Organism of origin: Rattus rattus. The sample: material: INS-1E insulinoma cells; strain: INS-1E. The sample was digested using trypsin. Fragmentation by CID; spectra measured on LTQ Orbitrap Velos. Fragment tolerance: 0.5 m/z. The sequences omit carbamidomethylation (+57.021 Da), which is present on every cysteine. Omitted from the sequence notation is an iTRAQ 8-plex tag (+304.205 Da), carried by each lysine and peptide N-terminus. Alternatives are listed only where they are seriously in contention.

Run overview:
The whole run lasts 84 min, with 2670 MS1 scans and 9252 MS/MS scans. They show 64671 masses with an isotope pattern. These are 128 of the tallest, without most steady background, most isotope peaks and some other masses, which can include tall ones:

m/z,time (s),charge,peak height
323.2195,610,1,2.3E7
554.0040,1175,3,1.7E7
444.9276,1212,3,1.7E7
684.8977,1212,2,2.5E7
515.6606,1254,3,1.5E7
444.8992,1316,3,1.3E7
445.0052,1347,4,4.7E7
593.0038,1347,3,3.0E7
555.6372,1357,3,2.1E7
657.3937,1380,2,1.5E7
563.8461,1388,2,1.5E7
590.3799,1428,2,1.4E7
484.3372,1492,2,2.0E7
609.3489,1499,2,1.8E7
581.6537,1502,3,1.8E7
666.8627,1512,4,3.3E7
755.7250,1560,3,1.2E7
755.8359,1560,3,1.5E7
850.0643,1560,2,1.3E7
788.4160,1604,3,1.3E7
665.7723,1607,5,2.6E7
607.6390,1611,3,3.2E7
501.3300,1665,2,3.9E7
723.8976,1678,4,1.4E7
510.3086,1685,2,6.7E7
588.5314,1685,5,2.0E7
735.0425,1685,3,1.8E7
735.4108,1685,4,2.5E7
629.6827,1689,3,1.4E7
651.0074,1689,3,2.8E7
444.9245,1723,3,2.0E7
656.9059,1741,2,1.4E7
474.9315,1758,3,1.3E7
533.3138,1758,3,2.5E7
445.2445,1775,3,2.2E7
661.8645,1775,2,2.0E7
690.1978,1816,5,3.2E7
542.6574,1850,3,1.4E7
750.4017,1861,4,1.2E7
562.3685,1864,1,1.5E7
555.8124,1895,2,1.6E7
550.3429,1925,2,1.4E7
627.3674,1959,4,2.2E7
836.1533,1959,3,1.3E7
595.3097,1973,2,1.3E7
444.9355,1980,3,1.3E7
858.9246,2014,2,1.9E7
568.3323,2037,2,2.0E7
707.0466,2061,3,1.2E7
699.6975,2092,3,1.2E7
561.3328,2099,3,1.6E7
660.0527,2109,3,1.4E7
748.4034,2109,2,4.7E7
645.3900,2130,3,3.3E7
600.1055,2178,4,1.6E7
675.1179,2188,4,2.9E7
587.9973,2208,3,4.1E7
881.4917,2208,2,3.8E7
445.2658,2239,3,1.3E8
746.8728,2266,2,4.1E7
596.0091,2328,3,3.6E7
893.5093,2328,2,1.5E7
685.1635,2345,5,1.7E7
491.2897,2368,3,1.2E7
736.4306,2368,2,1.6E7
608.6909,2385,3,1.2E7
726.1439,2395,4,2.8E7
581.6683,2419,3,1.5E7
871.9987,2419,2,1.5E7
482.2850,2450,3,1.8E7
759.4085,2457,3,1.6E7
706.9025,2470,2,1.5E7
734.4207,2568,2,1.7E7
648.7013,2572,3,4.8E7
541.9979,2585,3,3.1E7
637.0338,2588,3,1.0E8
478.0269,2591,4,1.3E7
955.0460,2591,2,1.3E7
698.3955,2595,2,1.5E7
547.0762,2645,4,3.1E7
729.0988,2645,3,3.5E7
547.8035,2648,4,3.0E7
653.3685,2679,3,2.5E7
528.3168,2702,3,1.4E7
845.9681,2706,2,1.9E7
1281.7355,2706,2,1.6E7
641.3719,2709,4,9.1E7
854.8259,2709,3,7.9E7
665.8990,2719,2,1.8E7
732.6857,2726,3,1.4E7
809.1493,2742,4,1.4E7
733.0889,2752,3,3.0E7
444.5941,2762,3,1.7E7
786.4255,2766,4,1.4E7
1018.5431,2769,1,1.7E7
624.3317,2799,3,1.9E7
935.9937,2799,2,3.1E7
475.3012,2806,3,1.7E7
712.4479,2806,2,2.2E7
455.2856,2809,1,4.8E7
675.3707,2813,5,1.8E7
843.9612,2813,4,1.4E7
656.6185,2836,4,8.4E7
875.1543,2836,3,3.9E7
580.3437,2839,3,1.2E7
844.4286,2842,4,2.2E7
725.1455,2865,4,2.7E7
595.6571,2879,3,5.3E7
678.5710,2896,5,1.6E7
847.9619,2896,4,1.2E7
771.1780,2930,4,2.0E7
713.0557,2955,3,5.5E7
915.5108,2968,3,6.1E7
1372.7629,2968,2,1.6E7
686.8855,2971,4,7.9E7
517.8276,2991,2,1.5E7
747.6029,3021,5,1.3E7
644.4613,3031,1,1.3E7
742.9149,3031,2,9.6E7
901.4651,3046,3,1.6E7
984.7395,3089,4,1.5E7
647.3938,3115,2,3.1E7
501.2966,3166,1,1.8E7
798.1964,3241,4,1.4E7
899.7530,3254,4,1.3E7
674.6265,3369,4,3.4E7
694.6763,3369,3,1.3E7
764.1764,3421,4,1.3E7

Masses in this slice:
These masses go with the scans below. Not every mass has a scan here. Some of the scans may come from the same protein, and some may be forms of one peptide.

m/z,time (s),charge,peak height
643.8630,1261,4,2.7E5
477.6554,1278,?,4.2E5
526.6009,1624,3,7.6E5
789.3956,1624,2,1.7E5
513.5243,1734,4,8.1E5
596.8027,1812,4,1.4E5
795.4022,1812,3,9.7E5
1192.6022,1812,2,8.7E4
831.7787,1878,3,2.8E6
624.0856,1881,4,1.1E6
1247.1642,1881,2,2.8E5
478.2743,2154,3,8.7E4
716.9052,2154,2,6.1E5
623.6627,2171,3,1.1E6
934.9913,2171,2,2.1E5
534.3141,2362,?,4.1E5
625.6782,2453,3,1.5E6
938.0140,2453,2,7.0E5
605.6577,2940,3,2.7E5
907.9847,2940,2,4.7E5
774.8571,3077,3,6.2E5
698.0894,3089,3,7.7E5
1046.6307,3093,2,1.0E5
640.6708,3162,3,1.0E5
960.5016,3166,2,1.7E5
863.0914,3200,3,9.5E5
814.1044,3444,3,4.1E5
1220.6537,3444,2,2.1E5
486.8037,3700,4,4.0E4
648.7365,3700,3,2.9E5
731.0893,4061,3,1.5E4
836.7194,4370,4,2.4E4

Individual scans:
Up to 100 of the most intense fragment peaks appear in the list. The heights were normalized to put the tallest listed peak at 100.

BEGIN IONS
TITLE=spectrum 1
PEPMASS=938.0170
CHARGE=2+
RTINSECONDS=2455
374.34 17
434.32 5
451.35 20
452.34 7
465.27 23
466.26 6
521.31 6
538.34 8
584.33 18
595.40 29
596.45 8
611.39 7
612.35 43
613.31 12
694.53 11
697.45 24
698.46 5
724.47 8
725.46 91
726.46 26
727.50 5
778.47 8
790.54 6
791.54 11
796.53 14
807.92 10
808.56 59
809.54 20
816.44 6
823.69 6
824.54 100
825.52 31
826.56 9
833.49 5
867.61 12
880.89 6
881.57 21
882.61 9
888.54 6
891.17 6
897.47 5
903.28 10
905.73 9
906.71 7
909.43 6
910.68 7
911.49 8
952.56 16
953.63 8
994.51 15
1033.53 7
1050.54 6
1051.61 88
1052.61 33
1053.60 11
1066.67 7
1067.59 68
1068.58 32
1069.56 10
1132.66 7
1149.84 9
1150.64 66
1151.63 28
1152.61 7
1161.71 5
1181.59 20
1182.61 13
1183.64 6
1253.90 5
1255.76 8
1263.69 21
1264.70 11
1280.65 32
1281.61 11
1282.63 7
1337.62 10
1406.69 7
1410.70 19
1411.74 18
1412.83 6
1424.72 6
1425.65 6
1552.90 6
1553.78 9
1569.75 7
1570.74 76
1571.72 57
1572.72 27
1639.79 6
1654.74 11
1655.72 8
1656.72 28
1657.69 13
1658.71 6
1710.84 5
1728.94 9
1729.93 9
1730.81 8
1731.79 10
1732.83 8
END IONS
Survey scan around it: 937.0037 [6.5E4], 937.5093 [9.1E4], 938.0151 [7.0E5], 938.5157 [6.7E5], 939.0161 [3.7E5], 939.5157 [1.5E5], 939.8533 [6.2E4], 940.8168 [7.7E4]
Proposed peptide: CFIVGADNVGSK
Probability: 0.99
Other possibilities: none in contention
Protein: Large ribosomal subunit protein uL10 (Rplp0, P19945, Rattus norvegicus)
Peak assignments: 434.32 (y1-NH3+), 451.35 (y1+), 452.34 (y1+ 13C), 465.27 (b1+), 466.26 (b1+ 13C), 521.31 (y2-NH3+), 538.34 (y2+), 584.33 (a2+), 595.40 (y3+), 596.45 (y3+ 13C), 612.35 (b2+), 613.31 (b2+ 13C), 694.53 (y4+), 697.45 (a3+), 725.46 (b3+), 726.46 (b3+ 13C), 790.54 (y5-H2O+), 791.54 (y5-NH3+), 796.53 (a4+), 808.56 (y5+), 809.54 (y5+ 13C), 824.54 (b4+), 825.52 (b4+ 13C), 881.57 (b5+), 882.61 (b5+ 13C), 952.56 (b6+), 953.63 (b6+ 13C), 994.51 (y7+), 1033.53 (y8-H2O+), 1050.54 (b7-NH3+), 1051.61 (y8+), 1052.61 (y8+ 13C), 1067.59 (b7+), 1068.58 (b7+ 13C), 1132.66 (y9-H2O+), 1150.64 (y9+), 1151.63 (y9+ 13C), 1181.59 (b8+), 1182.61 (b8+ 13C), 1263.69 (y10+ or b9-NH3+), 1280.65 (b9+), 1281.61 (b9+ 13C), 1337.62 (b10+), 1406.69 (b11-H2O+), 1410.70 (y11+), 1411.74 (y11+ 13C), 1424.72 (b11+), 1425.65 (b11+ 13C)

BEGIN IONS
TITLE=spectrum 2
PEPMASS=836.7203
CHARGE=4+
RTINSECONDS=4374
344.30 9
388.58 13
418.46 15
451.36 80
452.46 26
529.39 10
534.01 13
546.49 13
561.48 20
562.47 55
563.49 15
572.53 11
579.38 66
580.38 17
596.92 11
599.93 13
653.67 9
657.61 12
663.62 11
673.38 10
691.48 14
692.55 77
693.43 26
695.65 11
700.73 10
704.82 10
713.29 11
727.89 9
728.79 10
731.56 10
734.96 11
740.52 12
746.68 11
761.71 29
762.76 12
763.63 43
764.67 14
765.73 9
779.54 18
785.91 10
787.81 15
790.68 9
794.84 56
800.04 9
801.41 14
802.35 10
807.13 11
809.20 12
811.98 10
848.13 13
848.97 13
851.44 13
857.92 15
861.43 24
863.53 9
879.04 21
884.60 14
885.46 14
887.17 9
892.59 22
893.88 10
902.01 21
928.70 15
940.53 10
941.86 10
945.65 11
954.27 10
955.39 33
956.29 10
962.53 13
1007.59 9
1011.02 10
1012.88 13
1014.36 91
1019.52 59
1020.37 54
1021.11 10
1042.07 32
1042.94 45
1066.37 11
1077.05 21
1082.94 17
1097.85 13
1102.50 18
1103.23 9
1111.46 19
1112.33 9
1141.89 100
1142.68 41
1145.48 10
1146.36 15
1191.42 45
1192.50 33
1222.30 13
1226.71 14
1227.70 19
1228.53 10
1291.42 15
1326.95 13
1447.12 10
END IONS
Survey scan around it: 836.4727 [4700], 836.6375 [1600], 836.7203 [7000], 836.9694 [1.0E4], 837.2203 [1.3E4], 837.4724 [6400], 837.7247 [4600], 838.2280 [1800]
Proposed peptide: LLNLGLITESQAHTLEDEVAEALQK
Probability: 0.99
Other possibilities: none in contention
Protein: Secretogranin-3 (Scg3, P47868, Rattus norvegicus)
Peak assignments: 418.46 (b1+), 451.36 (y1+), 452.46 (y1+ 13C), 579.38 (y2+), 580.38 (y2+ 13C), 692.55 (y3+), 693.43 (y3+ 13C), 740.52 (b4-H2O+), 763.63 (y4+), 764.67 (y4+ 13C), 779.54 (b12++), 848.13 (b13++), 892.59 (y5+), 928.70 (b6+), 945.65 (y6-H2O+), 955.39 (b15++), 1019.52 (b16++), 1077.05 (b17++), 1141.89 (b18++), 1191.42 (b19++), 1226.71 (b20++), 1291.42 (b21++), 1326.95 (b22++)

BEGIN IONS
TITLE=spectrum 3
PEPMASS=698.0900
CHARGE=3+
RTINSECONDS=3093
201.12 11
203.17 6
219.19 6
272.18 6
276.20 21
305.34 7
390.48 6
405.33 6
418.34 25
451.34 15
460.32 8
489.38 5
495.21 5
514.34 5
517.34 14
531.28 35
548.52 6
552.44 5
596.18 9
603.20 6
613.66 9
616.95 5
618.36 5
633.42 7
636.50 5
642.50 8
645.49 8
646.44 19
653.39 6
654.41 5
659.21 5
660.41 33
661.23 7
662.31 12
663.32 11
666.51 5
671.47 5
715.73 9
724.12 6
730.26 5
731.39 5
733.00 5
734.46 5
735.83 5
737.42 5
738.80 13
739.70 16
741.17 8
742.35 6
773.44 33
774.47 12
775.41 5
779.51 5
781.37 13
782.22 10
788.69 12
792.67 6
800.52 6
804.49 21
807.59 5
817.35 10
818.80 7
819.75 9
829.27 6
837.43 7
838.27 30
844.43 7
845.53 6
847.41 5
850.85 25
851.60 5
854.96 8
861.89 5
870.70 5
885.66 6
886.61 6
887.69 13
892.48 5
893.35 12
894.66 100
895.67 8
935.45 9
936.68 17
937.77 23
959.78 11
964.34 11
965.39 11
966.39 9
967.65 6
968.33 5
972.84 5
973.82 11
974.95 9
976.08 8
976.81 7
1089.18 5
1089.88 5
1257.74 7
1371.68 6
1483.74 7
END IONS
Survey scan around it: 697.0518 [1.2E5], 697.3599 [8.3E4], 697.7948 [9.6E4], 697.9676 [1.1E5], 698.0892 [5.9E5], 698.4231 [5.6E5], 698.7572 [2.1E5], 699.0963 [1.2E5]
Proposed peptide: LVEQLKLEAGVER
Probability: 0.99
Other possibilities: none in contention
Protein: Guanine nucleotide-binding protein subunit gamma (Gng10, Q3KRE3, Rattus norvegicus)
Peak assignments: 418.34 (b1+), 460.32 (y4+), 489.38 (a2+), 517.34 (b2+), 531.28 (y5+), 618.36 (a3+), 646.44 (b3+), 660.41 (y6+ or b6++), 724.12 (y10++), 773.44 (y7+), 781.37 (b8++), 788.69 (y11++), 817.35 (b9++), 838.27 (y12++), 887.69 (b5+), 894.66 (b11++), 959.78 (b12++)

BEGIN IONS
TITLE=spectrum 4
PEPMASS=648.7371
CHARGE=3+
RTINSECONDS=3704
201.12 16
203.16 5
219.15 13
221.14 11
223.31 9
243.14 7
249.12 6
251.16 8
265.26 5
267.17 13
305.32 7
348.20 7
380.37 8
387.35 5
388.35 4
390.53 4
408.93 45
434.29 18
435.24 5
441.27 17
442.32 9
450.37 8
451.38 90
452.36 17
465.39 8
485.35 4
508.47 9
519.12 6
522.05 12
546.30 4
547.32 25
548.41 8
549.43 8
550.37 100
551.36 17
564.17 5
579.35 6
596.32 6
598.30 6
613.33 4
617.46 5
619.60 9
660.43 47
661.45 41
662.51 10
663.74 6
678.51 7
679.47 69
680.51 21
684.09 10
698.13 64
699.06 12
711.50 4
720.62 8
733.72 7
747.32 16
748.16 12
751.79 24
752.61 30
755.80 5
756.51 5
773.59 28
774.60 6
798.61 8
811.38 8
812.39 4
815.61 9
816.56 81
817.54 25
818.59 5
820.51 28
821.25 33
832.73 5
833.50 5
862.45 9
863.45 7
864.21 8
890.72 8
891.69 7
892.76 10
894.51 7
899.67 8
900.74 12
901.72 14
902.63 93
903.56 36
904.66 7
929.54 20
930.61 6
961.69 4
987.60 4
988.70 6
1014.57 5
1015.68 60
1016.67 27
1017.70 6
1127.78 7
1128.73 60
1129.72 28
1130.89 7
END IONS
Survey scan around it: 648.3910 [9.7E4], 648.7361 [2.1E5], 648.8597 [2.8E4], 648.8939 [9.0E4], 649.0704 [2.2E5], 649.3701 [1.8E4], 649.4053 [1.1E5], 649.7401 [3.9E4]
Proposed peptide: ELLLEILHEVK
Probability: 0.99
Other possibilities: none in contention
Protein: ERO1-like protein alpha (Ero1a, Q8R4A1, Rattus norvegicus)
Peak assignments: 408.93 (y4++), 434.29 (b1+), 435.24 (b1+ 13C), 451.38 (y1+), 452.36 (y1+ 13C), 465.39 (y5++), 508.47 (b6++), 522.05 (y6++), 547.32 (b2+), 548.41 (b2+ 13C), 550.37 (y2+), 551.36 (y2+ 13C), 660.43 (b3+), 679.47 (y3+), 680.51 (y3+ 13C), 698.13 (b9++), 773.59 (b4+), 774.60 (b4+ 13C), 798.61 (y4-H2O+), 816.56 (y4+), 817.54 (y4+ 13C), 902.63 (b5+), 903.56 (b5+ 13C), 929.54 (y5+), 930.61 (y5+ 13C), 1015.68 (b6+), 1016.67 (b6+ 13C), 1128.73 (b7+), 1129.72 (b7+ 13C)

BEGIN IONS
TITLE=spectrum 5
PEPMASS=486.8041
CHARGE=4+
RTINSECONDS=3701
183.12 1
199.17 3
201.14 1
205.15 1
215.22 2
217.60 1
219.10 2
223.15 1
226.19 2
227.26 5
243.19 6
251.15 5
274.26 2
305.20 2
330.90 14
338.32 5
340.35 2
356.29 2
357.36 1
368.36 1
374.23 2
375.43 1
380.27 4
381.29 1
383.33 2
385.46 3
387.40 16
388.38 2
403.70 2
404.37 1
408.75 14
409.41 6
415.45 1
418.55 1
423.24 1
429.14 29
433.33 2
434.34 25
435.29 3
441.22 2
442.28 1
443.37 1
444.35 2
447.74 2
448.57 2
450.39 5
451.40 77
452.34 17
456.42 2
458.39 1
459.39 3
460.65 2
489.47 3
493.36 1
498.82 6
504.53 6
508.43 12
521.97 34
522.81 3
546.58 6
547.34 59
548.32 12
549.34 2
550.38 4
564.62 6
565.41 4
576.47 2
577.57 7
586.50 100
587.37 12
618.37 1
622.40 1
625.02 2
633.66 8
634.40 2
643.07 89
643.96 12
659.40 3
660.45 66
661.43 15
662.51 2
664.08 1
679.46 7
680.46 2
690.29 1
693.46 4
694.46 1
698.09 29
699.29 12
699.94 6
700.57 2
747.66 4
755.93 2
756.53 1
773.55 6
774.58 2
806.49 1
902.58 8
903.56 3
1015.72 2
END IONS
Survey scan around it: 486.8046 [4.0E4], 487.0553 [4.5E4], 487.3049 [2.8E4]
Same neutral mass as scan 4, in a different charge state and at about the same time. The peaks in common include scan 4's b5+, b6++, b9++, y1+, y2+, y3+, y4++ and y6++.
Proposed peptide: ELLLEILHEVK
Probability: 0.99
Other possibilities: none in contention
Protein: ERO1-like protein alpha (Ero1a, Q8R4A1, Rattus norvegicus)
Peak assignments: 330.90 (b3++), 387.40 (b4++), 408.75 (y4++), 429.14 (y8+++), 434.34 (b1+ or y1-NH3+), 451.40 (y1+), 452.34 (y1+ 13C), 508.43 (b6++), 521.97 (y6++), 547.34 (b2+), 548.32 (b2+ 13C), 550.38 (y2+), 586.50 (y7++), 643.07 (y8++), 660.45 (b3+), 679.46 (y3+), 680.46 (y3+ 13C), 698.09 (b9++), 755.93 (y10++), 773.55 (b4+), 774.58 (b4+ 13C), 902.58 (b5+), 903.56 (b5+ 13C)

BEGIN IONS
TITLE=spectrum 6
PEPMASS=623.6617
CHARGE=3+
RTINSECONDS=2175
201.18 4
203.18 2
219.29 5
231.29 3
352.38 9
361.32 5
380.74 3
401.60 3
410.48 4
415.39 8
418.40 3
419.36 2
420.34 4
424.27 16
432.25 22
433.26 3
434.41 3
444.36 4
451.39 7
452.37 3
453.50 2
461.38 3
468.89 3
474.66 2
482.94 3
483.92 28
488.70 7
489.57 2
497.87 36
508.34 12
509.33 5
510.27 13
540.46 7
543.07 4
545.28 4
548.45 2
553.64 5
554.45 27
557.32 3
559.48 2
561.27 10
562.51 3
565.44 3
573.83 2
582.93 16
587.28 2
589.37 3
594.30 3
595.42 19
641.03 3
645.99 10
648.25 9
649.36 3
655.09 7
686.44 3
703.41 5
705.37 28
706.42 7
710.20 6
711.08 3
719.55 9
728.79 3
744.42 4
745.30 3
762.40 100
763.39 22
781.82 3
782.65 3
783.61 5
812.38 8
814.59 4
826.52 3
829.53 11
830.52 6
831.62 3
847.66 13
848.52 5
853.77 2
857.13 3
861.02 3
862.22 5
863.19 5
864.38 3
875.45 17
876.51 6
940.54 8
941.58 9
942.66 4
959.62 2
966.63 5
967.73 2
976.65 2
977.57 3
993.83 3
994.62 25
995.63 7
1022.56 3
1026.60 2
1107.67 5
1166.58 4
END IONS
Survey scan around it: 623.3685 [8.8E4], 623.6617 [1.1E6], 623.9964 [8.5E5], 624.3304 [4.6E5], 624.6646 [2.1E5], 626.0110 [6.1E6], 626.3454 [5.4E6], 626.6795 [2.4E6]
Proposed peptide: RLEGSFLGGSEAGER
Probability: 0.99
Other possibilities: none in contention
Protein: Neurosecretory protein VGF (Vgf, P20156, Rattus norvegicus)
Peak assignments: 352.38 (b3++), 424.27 (b5++), 432.25 (y4+), 461.38 (b1+), 497.87 (b6++), 554.45 (b7++), 561.27 (y5+), 582.93 (b8++), 645.99 (b10-H2O++), 648.25 (y6+ or y13++), 686.44 (b3-NH3+), 703.41 (b3+), 705.37 (y7+), 706.42 (y7+ 13C), 719.55 (b11++), 762.40 (y8+), 763.39 (y8+ 13C), 829.53 (b5-H2O+), 847.66 (b5+), 848.52 (b5+ 13C), 875.45 (y9+), 876.51 (y9+ 13C), 977.57 (b6-NH3+), 994.62 (b6+), 995.63 (b6+ 13C), 1022.56 (y10+), 1107.67 (b7+), 1166.58 (y12+)

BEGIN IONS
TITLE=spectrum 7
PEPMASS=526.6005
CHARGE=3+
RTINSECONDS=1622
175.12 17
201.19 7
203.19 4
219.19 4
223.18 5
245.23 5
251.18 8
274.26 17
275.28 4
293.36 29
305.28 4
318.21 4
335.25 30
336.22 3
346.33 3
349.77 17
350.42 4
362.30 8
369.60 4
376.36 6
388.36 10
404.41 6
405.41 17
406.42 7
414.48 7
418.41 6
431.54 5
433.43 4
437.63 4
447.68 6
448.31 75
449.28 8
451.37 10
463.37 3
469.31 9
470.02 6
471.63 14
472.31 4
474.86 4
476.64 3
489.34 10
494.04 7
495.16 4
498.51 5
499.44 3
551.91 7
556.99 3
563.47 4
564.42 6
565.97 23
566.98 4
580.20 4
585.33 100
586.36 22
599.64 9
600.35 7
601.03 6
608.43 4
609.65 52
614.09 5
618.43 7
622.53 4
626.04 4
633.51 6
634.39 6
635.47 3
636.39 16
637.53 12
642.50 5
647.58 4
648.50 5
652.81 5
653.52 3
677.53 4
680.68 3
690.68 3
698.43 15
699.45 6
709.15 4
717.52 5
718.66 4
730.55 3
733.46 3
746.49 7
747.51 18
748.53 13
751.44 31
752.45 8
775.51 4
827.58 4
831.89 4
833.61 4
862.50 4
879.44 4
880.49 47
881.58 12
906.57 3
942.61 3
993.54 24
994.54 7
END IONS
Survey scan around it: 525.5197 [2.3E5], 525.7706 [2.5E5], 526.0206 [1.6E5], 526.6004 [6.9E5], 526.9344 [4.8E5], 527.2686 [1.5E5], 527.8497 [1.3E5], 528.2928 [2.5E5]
Proposed peptide: TTEDEIHICR
Probability: 0.99
Other possibilities: none in contention
Protein: Low-density lipoprotein receptor (Ldlr, P35952, Rattus norvegicus)
Peak assignments: 175.12 (y1+), 293.36 (y4++), 335.25 (y2+), 349.77 (y5++), 405.41 (y6-H2O++), 448.31 (y3+), 449.28 (y3+ 13C), 471.63 (y7++), 489.34 (b2-H2O+), 565.97 (b7++), 585.33 (y4+), 586.36 (y4+ 13C), 608.43 (a3+), 618.43 (b3-H2O+), 636.39 (b3+), 698.43 (y5+), 699.45 (y5+ 13C), 733.46 (b4-H2O+), 751.44 (b4+), 752.45 (b4+ 13C), 880.49 (b5+), 881.58 (b5+ 13C), 993.54 (b6+), 994.54 (b6+ 13C)

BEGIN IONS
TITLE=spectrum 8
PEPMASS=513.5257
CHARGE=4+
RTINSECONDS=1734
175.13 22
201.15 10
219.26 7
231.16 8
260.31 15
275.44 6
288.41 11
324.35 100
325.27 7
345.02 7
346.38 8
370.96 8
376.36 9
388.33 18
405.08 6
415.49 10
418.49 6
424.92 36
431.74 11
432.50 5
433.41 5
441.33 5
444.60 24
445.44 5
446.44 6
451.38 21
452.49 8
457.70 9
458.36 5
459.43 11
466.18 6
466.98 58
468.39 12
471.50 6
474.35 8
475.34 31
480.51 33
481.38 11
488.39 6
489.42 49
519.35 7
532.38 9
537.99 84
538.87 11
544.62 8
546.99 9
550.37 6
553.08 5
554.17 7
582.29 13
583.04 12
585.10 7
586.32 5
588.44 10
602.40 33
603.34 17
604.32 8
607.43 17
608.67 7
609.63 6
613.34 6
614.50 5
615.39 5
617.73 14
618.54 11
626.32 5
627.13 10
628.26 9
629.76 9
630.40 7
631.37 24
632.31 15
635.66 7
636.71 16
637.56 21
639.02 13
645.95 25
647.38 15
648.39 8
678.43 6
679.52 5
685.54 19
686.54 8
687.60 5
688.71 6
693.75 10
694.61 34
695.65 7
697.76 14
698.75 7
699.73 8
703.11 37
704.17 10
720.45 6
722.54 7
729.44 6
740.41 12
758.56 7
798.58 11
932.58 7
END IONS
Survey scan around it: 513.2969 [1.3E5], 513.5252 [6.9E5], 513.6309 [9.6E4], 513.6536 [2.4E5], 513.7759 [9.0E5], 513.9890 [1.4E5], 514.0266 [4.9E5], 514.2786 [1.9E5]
Proposed peptide: RADQLADESLESTRR
Probability: 0.99
Other possibilities: none in contention
Protein: Synaptosomal-associated protein 25 (Snap25, P60881, Rattus norvegicus)
Peak assignments: 175.13 (y1+), 260.31 (y4++), 324.35 (b3++), 388.33 (b4++), 424.92 (y7++), 433.41 (a1+), 480.51 (b6++), 489.42 (y8++), 519.35 (y4+), 532.38 (b2+), 537.99 (b7++), 546.99 (y9++), 582.29 (y10++), 602.40 (b8++), 639.02 (y11++), 645.95 (b9++), 647.38 (b3+), 703.11 (y12++)

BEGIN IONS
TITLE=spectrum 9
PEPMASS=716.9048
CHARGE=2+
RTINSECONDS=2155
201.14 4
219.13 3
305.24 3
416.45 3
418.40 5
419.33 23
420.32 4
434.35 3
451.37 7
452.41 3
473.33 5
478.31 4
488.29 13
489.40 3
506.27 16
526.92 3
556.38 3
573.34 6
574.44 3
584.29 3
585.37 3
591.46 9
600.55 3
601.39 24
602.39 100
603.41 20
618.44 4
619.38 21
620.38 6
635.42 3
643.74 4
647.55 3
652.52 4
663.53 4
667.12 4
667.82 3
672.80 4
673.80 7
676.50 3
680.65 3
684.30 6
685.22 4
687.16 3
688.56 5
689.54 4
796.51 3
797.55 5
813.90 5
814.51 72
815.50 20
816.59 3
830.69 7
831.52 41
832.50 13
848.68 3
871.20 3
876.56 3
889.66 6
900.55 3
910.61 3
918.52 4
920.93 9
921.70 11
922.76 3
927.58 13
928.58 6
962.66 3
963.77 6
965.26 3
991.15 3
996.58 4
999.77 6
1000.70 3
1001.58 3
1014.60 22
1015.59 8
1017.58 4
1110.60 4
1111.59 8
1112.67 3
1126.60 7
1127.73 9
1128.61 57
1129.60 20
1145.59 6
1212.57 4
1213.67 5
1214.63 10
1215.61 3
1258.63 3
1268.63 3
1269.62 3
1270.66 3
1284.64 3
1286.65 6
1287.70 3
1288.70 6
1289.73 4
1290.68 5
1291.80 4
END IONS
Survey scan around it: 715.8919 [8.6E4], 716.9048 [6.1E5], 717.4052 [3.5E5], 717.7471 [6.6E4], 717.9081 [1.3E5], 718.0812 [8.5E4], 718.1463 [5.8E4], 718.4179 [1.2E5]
Proposed peptide: NSLPDSVQIR
Probability: 0.99
Other possibilities: none in contention
Protein: Eukaryotic translation initiation factor 6 (Eif6, Q3KRD8, Rattus norvegicus)
Peak assignments: 416.45 (y3+), 419.33 (b1+), 420.32 (b1+ 13C), 478.31 (a2+), 488.29 (b2-H2O+), 506.27 (b2+), 591.46 (a3+), 601.39 (b3-H2O+), 602.39 (y5+), 603.41 (y5+ 13C), 619.38 (b3+), 620.38 (b3+ 13C), 688.56 (a4+), 796.51 (y7-H2O+), 814.51 (y7+), 815.50 (y7+ 13C), 831.52 (b5+), 832.50 (b5+ 13C), 900.55 (b6-H2O+), 918.52 (b6+), 927.58 (y8+), 928.58 (y8+ 13C), 996.58 (y9-H2O+), 1014.60 (y9+), 1015.59 (y9+ 13C), 1017.58 (b7+), 1127.73 (b8-H2O+), 1128.61 (b8-NH3+), 1129.60 (b8-NH3+ 13C), 1145.59 (b8+)

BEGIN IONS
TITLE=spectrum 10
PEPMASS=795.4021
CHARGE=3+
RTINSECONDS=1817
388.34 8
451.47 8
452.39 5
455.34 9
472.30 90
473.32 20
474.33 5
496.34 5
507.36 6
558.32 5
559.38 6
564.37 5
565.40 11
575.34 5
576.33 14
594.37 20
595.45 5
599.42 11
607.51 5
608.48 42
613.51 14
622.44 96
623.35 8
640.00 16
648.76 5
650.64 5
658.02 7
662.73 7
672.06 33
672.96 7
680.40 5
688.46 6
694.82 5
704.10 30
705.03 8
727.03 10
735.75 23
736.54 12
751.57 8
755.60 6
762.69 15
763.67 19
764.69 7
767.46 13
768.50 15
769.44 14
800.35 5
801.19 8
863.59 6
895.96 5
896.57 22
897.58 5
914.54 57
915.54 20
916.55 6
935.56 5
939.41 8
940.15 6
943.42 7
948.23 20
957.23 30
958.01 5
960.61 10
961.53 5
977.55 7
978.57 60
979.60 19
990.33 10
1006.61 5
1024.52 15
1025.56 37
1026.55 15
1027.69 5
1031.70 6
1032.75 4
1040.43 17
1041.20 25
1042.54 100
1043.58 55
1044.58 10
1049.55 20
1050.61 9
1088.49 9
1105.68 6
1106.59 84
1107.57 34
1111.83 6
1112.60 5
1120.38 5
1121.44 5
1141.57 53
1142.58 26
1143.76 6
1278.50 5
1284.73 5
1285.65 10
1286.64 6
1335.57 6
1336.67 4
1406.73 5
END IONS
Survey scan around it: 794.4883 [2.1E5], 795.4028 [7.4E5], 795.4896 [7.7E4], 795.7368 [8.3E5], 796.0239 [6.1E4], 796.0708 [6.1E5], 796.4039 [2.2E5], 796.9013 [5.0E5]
Proposed peptide: TTSPATDAGHVQEPSEPSLR
Probability: 0.99
Other possibilities: none in contention
Protein: Aminoacyl tRNA synthase complex-interacting multifunctional protein 2 (Aimp2, Q32PX2, Rattus norvegicus)
Peak assignments: 455.34 (y4-NH3+), 472.30 (y4+), 473.32 (y4+ 13C), 507.36 (b2+), 565.40 (y16+++), 576.33 (b3-H2O+), 594.37 (b3+), 595.45 (b3+ 13C), 613.51 (b10-H2O++), 622.44 (b10++), 640.00 (y11++), 672.06 (b11++), 688.46 (y6+), 704.10 (y13++), 727.03 (b12-H2O++), 767.46 (y7-H2O+), 768.50 (y7-NH3+), 863.59 (b6+), 895.96 (y17++), 914.54 (y8+), 915.54 (y8+ 13C), 939.41 (y18++), 948.23 (b16-H2O++), 957.23 (b16++), 960.61 (b7-H2O+), 961.53 (b7-H2O+ 13C), 978.57 (b7+), 979.60 (b7+ 13C), 990.33 (y19++), 1024.52 (y9-H2O+), 1025.56 (y9-NH3+), 1026.55 (y9-NH3+ 13C), 1042.54 (y9+), 1043.58 (y9+ 13C), 1049.55 (b8+), 1050.61 (b8+ 13C), 1088.49 (b9-H2O+), 1105.68 (b19++), 1106.59 (b9+), 1107.57 (b9+ 13C), 1141.57 (y10+), 1142.58 (y10+ 13C), 1406.73 (y13+)

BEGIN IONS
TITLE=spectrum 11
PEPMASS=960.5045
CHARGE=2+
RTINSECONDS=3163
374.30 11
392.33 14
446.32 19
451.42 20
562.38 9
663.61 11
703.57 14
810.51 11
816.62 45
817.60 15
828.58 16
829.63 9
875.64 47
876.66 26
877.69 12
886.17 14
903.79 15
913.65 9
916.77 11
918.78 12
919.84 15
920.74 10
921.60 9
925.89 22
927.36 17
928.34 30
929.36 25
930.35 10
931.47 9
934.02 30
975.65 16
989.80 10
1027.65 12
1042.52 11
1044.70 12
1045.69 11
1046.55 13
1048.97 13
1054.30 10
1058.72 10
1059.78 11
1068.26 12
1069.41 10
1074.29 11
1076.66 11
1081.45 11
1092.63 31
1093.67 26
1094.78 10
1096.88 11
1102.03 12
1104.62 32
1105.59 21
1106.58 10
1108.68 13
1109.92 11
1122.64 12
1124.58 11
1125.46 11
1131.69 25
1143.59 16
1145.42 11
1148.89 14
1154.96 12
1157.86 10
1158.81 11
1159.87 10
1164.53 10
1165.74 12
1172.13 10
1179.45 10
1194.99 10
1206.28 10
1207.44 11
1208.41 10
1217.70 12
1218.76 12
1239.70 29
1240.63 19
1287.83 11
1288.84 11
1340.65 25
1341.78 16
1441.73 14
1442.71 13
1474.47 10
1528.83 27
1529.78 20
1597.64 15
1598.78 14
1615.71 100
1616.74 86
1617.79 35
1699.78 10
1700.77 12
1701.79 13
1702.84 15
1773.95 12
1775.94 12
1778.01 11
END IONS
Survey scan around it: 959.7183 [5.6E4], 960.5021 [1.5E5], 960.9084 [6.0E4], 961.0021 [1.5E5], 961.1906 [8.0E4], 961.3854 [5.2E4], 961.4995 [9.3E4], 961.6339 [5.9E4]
Proposed peptide: SSTTFFELQESIAR
Probability: 0.99
Other possibilities: none in contention
Protein: Deubiquitinating protein VCPIP1 (Vcpip1, Q8CF97, Rattus norvegicus)
Peak assignments: 392.33 (b1+), 446.32 (y4+), 451.42 (a2+), 562.38 (b3-H2O+), 703.57 (y6+), 810.51 (b5-H2O+), 816.62 (y7+), 817.60 (y7+ 13C), 828.58 (b5+), 829.63 (b5+ 13C), 975.65 (b6+), 1076.66 (a7+), 1092.63 (y9+), 1093.67 (y9+ 13C), 1104.62 (b7+), 1105.59 (b7+ 13C), 1217.70 (b8+), 1218.76 (b8+ 13C), 1239.70 (y10+), 1240.63 (y10+ 13C), 1340.65 (y11+), 1341.78 (y11+ 13C), 1441.73 (y12+), 1442.71 (y12+ 13C), 1528.83 (y13+), 1529.78 (y13+ 13C)

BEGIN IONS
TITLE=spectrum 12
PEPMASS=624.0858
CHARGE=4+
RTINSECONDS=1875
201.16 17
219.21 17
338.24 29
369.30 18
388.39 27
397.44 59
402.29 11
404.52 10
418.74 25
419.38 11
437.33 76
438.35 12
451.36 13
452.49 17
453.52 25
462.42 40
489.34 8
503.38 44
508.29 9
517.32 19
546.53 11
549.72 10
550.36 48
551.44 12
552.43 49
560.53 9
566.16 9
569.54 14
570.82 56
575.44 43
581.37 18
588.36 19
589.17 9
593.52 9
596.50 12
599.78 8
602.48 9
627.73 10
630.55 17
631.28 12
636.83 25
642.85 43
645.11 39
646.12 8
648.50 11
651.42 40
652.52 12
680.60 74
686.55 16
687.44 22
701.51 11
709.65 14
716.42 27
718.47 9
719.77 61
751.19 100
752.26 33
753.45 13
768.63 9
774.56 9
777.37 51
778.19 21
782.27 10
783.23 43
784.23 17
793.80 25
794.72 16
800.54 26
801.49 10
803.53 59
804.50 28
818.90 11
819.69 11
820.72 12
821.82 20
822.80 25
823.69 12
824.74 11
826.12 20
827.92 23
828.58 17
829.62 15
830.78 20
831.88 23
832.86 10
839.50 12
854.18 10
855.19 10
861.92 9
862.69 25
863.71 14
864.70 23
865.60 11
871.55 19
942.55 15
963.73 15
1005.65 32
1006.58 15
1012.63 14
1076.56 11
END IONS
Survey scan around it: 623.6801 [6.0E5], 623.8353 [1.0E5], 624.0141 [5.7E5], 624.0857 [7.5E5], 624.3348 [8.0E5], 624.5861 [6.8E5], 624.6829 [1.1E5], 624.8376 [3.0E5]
Proposed peptide: KVSPESSDDTSTTIVYR
Probability: 0.99
Other possibilities: none in contention
Protein: Isoform 2 of Glutaminase kidney isoform, mitochondrial (Gls, P13264-2, Rattus norvegicus)
Peak assignments: 338.24 (y2+), 369.30 (b1++), 437.33 (y3+), 438.35 (y3+ 13C), 462.42 (b3++), 550.36 (y4+), 551.44 (y4+ 13C), 575.44 (b5++), 651.42 (y5+), 652.52 (y5+ 13C), 719.77 (b8++), 777.37 (b9++), 827.92 (b10++), 839.50 (y7+), 871.55 (b11++)

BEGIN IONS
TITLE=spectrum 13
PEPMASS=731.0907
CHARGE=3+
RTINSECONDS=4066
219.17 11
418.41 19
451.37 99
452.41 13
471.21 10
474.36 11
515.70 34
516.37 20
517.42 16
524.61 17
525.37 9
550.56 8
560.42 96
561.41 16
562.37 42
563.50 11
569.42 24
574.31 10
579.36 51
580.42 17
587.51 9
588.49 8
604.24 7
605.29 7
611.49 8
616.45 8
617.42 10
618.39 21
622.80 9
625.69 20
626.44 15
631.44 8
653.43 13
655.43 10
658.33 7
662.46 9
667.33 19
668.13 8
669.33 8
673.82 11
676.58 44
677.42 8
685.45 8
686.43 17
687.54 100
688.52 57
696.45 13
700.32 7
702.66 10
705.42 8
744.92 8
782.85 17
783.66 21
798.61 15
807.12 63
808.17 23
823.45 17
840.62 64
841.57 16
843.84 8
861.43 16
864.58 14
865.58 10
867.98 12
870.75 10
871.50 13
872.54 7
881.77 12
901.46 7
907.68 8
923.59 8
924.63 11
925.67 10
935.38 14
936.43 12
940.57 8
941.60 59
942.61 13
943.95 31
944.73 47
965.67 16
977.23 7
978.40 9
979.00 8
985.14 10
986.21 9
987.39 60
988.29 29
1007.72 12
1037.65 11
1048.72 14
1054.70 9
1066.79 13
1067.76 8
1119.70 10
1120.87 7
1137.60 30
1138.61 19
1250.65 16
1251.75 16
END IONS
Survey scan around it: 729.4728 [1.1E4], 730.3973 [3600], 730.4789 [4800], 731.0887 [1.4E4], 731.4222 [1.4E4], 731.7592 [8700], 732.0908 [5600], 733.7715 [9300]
Proposed peptide: LVAEFTTALTNFQK
Probability: 0.99
Other possibilities: none in contention
Protein: Syntaxin-7 (Stx7, O70257, Rattus norvegicus)
Peak assignments: 418.41 (b1+), 451.37 (y1+), 452.41 (y1+ 13C), 560.42 (a3+), 569.42 (b8++), 579.36 (y2+), 580.42 (y2+ 13C), 676.58 (b10++), 807.12 (b12++), 840.62 (y4+), 841.57 (y4+ 13C), 864.58 (b5+), 923.59 (y5-H2O+), 941.60 (y5+), 942.61 (y5+ 13C), 965.67 (b6+), 1037.65 (y6-NH3+), 1054.70 (y6+), 1066.79 (b7+), 1067.76 (b7+ 13C), 1137.60 (b8+), 1138.61 (b8+ 13C), 1250.65 (b9+), 1251.75 (b9+ 13C)

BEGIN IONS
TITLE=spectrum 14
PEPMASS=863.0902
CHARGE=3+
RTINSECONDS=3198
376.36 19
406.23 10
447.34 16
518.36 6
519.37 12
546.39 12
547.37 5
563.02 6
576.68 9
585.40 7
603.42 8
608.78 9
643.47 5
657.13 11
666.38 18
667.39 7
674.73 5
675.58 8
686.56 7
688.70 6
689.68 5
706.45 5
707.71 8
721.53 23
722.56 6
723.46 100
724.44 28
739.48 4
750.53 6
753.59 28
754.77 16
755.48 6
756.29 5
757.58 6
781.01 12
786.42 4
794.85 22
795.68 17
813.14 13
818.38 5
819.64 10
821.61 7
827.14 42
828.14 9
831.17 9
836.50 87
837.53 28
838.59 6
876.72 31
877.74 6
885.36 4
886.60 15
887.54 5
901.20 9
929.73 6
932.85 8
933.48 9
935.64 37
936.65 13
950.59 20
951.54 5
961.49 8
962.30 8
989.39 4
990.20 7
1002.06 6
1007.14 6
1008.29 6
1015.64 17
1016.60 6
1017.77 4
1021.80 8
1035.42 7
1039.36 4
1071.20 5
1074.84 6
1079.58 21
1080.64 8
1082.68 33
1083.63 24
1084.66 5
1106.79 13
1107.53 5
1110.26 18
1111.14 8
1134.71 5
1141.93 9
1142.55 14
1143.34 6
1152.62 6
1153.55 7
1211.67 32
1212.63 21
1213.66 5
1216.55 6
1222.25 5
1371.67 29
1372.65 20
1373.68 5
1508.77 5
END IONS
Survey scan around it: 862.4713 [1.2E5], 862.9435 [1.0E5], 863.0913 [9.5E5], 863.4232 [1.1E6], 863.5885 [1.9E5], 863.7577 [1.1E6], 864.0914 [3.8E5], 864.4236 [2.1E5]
Proposed peptide: AAVGM[+15.9949]AEEHCEFVIGFISGSR
Probability: 0.99
Other possibilities: none in contention
Protein: Uridine 5'-monophosphate synthase (Umps, A0ABK0M2N2, Rattus norvegicus)
Peak assignments: 376.36 (b1+), 406.23 (y4+), 447.34 (b2+), 518.36 (a3+), 519.37 (y5+), 546.39 (b3+), 547.37 (b3+ 13C), 585.40 (b4-H2O+), 603.42 (b4+), 608.78 (b9++), 666.38 (y6+), 667.39 (y6+ 13C), 686.56 (y12++), 706.45 (y7-NH3+), 723.46 (y7+), 724.44 (y7+ 13C), 750.53 (b5+), 753.59 (b11++), 819.64 (y14++), 821.61 (b6+), 827.14 (b12++), 836.50 (y8+), 837.53 (y8+ 13C), 876.72 (b13++), 932.85 (b14++), 935.64 (y9+), 936.65 (y9+ 13C), 950.59 (b7+), 951.54 (b7+ 13C), 961.49 (b15++), 1021.80 (y18++), 1071.20 (y19++), 1079.58 (b8+), 1080.64 (b8+ 13C), 1082.68 (y10+), 1083.63 (y10+ 13C), 1106.79 (y20++), 1211.67 (y11+), 1212.63 (y11+ 13C), 1216.55 (b9+), 1371.67 (y12+), 1372.65 (y12+ 13C), 1508.77 (y13+)

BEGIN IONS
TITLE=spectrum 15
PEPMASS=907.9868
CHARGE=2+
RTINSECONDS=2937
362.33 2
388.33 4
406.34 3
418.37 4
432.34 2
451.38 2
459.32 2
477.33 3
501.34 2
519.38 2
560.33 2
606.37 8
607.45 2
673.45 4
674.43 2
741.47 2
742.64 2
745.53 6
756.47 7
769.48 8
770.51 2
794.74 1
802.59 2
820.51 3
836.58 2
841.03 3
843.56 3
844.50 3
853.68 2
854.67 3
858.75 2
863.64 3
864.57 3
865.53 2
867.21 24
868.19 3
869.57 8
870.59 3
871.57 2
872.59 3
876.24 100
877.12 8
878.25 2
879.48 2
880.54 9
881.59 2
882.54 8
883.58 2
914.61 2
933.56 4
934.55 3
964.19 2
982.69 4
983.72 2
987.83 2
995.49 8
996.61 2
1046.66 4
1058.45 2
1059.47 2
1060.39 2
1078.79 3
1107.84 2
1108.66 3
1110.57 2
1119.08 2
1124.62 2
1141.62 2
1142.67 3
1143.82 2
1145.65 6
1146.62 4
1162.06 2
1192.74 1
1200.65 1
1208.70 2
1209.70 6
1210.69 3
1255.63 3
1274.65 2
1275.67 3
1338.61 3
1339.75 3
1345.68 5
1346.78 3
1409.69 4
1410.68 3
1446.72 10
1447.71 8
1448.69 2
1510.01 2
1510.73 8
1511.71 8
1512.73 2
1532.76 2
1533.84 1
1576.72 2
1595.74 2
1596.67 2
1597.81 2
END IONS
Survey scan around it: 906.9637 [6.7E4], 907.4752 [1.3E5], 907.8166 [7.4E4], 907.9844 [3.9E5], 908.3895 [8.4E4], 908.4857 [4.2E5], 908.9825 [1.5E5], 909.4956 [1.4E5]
Proposed peptide: TAEYILM[+15.9949]LQQER
Probability: 0.99
Other possibilities: none in contention
Protein: Carbohydrate-responsive element-binding protein (Mlxipl, Q8VIP2, Rattus norvegicus)
Peak assignments: 406.34 (b1+), 477.33 (b2+), 560.33 (y4+), 606.37 (b3+), 607.45 (b3+ 13C), 673.45 (y5+), 674.43 (y5+ 13C), 769.48 (b4+), 770.51 (b4+ 13C), 820.51 (y6+), 864.57 (b5-H2O+), 882.54 (b5+), 883.58 (b5+ 13C), 933.56 (y7+), 934.55 (y7+ 13C), 995.49 (b6+), 996.61 (b6+ 13C), 1046.66 (y8+), 1142.67 (b7+), 1143.82 (b7+ 13C), 1209.70 (y9+), 1210.69 (y9+ 13C), 1255.63 (b8+), 1409.69 (y11+), 1410.68 (y11+ 13C), 1511.71 (b10+), 1512.73 (b10+ 13C)

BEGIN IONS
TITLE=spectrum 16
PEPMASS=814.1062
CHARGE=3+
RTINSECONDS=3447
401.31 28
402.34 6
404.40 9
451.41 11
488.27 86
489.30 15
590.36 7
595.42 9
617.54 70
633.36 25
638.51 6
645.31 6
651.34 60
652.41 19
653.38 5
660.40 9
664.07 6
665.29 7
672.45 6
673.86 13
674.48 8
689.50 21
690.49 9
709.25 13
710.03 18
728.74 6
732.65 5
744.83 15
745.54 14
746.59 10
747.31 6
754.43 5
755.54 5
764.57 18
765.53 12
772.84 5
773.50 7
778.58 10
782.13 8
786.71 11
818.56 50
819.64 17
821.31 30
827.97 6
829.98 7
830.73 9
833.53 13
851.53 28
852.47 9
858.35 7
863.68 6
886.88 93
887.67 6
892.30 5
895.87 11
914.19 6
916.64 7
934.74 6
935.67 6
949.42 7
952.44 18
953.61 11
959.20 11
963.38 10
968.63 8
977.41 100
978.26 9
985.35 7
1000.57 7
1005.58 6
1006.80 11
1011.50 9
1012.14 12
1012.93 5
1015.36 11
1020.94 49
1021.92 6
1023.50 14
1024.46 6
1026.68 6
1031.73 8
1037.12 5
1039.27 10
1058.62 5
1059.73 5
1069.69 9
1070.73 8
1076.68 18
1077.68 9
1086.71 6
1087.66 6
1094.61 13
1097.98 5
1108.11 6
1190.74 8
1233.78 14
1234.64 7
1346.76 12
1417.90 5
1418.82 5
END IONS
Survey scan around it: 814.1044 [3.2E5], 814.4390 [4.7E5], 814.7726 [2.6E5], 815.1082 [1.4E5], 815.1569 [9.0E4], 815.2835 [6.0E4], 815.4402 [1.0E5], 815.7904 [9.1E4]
Proposed peptide: VSVVEPGNFIAATSLYSPER
Probability: 0.99
Other possibilities: none in contention
Protein: D-beta-hydroxybutyrate dehydrogenase, mitochondrial (Bdh1, P29147, Rattus norvegicus)
Peak assignments: 401.31 (y3+), 402.34 (y3+ 13C), 404.40 (b1+), 488.27 (y4+), 489.30 (y4+ 13C), 590.36 (b3+), 595.42 (y11-H2O++), 617.54 (b9++), 633.36 (y5-H2O+), 651.34 (y5+), 652.41 (y5+ 13C), 673.86 (b10++), 689.50 (b4+), 690.49 (b4+ 13C), 744.83 (b12++), 764.57 (y6+), 786.71 (b13-H2O++), 818.56 (b5+), 819.64 (b5+ 13C), 829.98 (b14-H2O++), 851.53 (y7+), 852.47 (y7+ 13C), 886.88 (b15-H2O++), 895.87 (b15++), 952.44 (y8+), 953.61 (y8+ 13C), 977.41 (b16++), 1005.58 (y9-H2O+), 1020.94 (b17++), 1023.50 (y9+), 1024.46 (y9+ 13C), 1058.62 (a8+), 1086.71 (b8+), 1094.61 (y10+), 1233.78 (b9+), 1234.64 (b9+ 13C), 1346.76 (b10+), 1417.90 (b11+), 1418.82 (b11+ 13C)

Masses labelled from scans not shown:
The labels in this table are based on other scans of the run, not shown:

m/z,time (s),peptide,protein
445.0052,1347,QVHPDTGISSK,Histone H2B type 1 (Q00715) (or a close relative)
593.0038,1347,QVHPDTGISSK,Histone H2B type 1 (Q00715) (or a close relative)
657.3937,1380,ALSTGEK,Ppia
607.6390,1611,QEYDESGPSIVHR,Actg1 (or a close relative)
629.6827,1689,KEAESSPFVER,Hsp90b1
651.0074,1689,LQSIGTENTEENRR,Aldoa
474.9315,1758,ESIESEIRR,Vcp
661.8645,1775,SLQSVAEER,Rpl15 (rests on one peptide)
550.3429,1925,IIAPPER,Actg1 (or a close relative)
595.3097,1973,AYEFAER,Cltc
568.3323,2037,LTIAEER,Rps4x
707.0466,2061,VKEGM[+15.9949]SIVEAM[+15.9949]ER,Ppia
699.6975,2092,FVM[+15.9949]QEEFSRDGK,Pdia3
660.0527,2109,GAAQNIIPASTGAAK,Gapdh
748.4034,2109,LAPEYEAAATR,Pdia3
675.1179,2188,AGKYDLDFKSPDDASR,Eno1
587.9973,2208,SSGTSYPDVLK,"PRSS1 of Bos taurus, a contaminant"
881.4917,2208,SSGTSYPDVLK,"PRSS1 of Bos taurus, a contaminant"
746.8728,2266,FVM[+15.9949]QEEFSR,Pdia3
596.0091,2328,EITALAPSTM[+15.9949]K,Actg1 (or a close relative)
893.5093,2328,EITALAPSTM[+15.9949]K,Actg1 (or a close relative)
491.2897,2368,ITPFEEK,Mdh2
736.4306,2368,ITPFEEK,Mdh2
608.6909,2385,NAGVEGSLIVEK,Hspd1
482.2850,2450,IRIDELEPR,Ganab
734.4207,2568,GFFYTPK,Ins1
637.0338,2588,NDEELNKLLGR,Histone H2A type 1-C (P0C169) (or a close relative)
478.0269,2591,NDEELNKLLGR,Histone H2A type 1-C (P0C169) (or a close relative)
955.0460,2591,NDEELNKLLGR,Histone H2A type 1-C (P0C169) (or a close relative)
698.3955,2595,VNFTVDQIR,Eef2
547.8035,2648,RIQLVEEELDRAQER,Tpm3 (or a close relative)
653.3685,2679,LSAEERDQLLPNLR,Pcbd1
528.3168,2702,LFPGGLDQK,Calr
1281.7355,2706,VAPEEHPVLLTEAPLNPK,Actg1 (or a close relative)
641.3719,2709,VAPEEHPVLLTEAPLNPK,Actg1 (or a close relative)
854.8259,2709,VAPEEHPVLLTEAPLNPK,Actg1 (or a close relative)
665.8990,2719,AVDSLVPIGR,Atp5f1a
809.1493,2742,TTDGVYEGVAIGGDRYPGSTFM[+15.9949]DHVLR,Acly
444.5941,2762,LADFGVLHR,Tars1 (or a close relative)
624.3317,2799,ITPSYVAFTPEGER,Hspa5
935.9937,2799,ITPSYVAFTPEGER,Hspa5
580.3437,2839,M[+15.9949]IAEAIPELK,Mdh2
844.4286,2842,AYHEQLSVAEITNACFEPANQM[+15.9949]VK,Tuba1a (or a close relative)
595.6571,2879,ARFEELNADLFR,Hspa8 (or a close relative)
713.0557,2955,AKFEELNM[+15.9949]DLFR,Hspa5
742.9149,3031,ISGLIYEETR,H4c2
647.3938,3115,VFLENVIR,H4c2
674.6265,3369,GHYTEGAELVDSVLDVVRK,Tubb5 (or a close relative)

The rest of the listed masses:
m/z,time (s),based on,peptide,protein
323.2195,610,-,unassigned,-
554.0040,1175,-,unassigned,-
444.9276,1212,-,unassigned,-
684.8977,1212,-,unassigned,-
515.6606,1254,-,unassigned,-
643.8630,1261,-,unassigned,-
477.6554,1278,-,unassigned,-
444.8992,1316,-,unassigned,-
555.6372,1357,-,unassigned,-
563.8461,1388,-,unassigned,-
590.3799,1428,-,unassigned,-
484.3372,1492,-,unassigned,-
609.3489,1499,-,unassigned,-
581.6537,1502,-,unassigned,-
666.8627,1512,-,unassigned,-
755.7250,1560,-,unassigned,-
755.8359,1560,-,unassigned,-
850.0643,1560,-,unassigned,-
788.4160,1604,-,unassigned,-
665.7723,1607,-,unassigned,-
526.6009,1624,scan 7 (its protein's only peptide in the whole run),TTEDEIHICR,Ldlr (rests on one peptide)
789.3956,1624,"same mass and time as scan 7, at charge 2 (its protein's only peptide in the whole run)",TTEDEIHICR,Ldlr (rests on one peptide)
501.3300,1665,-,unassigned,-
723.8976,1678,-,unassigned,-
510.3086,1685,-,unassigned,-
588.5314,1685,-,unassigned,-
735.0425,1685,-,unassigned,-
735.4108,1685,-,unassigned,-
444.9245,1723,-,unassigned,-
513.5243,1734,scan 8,RADQLADESLESTRR,Snap25
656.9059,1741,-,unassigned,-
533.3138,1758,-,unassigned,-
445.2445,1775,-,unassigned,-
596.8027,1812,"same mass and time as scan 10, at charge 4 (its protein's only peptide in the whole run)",TTSPATDAGHVQEPSEPSLR,Aimp2 (rests on one peptide)
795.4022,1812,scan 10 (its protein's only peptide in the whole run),TTSPATDAGHVQEPSEPSLR,Aimp2 (rests on one peptide)
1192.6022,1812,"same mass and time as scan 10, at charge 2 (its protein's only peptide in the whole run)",TTSPATDAGHVQEPSEPSLR,Aimp2 (rests on one peptide)
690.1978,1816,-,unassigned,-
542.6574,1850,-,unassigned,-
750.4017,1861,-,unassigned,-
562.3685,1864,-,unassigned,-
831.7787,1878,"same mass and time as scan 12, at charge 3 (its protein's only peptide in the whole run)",KVSPESSDDTSTTIVYR,Gls (rests on one peptide)
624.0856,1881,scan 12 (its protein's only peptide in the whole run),KVSPESSDDTSTTIVYR,Gls (rests on one peptide)
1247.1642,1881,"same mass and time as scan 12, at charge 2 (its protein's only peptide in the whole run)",KVSPESSDDTSTTIVYR,Gls (rests on one peptide)
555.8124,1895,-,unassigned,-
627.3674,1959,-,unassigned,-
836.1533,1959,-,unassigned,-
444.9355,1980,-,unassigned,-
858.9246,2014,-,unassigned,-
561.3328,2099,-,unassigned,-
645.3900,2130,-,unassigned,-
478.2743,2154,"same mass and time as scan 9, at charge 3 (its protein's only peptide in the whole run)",NSLPDSVQIR,Eif6 (rests on one peptide)
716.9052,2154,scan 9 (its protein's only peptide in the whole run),NSLPDSVQIR,Eif6 (rests on one peptide)
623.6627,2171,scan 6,RLEGSFLGGSEAGER,Vgf
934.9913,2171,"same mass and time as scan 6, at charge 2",RLEGSFLGGSEAGER,Vgf
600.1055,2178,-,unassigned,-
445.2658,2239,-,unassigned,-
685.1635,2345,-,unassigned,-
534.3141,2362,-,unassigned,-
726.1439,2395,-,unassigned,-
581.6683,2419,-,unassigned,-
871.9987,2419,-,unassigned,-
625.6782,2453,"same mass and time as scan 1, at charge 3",CFIVGADNVGSK,Rplp0
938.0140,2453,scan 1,CFIVGADNVGSK,Rplp0
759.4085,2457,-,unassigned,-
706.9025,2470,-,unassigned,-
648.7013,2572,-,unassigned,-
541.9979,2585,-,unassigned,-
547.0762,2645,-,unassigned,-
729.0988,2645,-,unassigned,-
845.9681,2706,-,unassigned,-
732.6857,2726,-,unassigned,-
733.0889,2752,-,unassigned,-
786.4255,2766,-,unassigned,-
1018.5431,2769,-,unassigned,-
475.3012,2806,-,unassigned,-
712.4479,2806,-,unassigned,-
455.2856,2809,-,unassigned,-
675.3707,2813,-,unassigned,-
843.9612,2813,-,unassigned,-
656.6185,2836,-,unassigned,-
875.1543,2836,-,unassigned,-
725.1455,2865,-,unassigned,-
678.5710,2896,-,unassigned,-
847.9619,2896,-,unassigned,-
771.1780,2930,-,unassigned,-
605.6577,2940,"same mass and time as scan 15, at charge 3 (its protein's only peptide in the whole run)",TAEYILM[+15.9949]LQQER,Mlxipl (rests on one peptide)
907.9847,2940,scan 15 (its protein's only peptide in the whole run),TAEYILM[+15.9949]LQQER,Mlxipl (rests on one peptide)
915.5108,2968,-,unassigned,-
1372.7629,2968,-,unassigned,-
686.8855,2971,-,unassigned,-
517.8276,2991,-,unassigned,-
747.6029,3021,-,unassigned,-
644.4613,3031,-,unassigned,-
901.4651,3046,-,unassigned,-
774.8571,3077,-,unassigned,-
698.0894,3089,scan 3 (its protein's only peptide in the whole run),LVEQLKLEAGVER,Gng10 (rests on one peptide)
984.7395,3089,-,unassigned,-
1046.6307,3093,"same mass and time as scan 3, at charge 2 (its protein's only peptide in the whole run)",LVEQLKLEAGVER,Gng10 (rests on one peptide)
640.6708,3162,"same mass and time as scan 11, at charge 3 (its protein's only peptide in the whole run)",SSTTFFELQESIAR,Vcpip1 (rests on one peptide)
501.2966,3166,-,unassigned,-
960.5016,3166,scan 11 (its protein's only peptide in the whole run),SSTTFFELQESIAR,Vcpip1 (rests on one peptide)
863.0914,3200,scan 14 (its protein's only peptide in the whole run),AAVGM[+15.9949]AEEHCEFVIGFISGSR,Umps (rests on one peptide)
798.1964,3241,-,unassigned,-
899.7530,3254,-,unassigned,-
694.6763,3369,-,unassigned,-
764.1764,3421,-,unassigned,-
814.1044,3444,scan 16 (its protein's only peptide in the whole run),VSVVEPGNFIAATSLYSPER,Bdh1 (rests on one peptide)
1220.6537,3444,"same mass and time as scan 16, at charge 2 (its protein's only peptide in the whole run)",VSVVEPGNFIAATSLYSPER,Bdh1 (rests on one peptide)
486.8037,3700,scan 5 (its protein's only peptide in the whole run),ELLLEILHEVK,Ero1a (rests on one peptide)
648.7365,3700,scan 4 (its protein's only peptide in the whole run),ELLLEILHEVK,Ero1a (rests on one peptide)
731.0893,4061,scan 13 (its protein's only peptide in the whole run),LVAEFTTALTNFQK,Stx7 (rests on one peptide)
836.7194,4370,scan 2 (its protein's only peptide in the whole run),LLNLGLITESQAHTLEDEVAEALQK,Scg3 (rests on one peptide)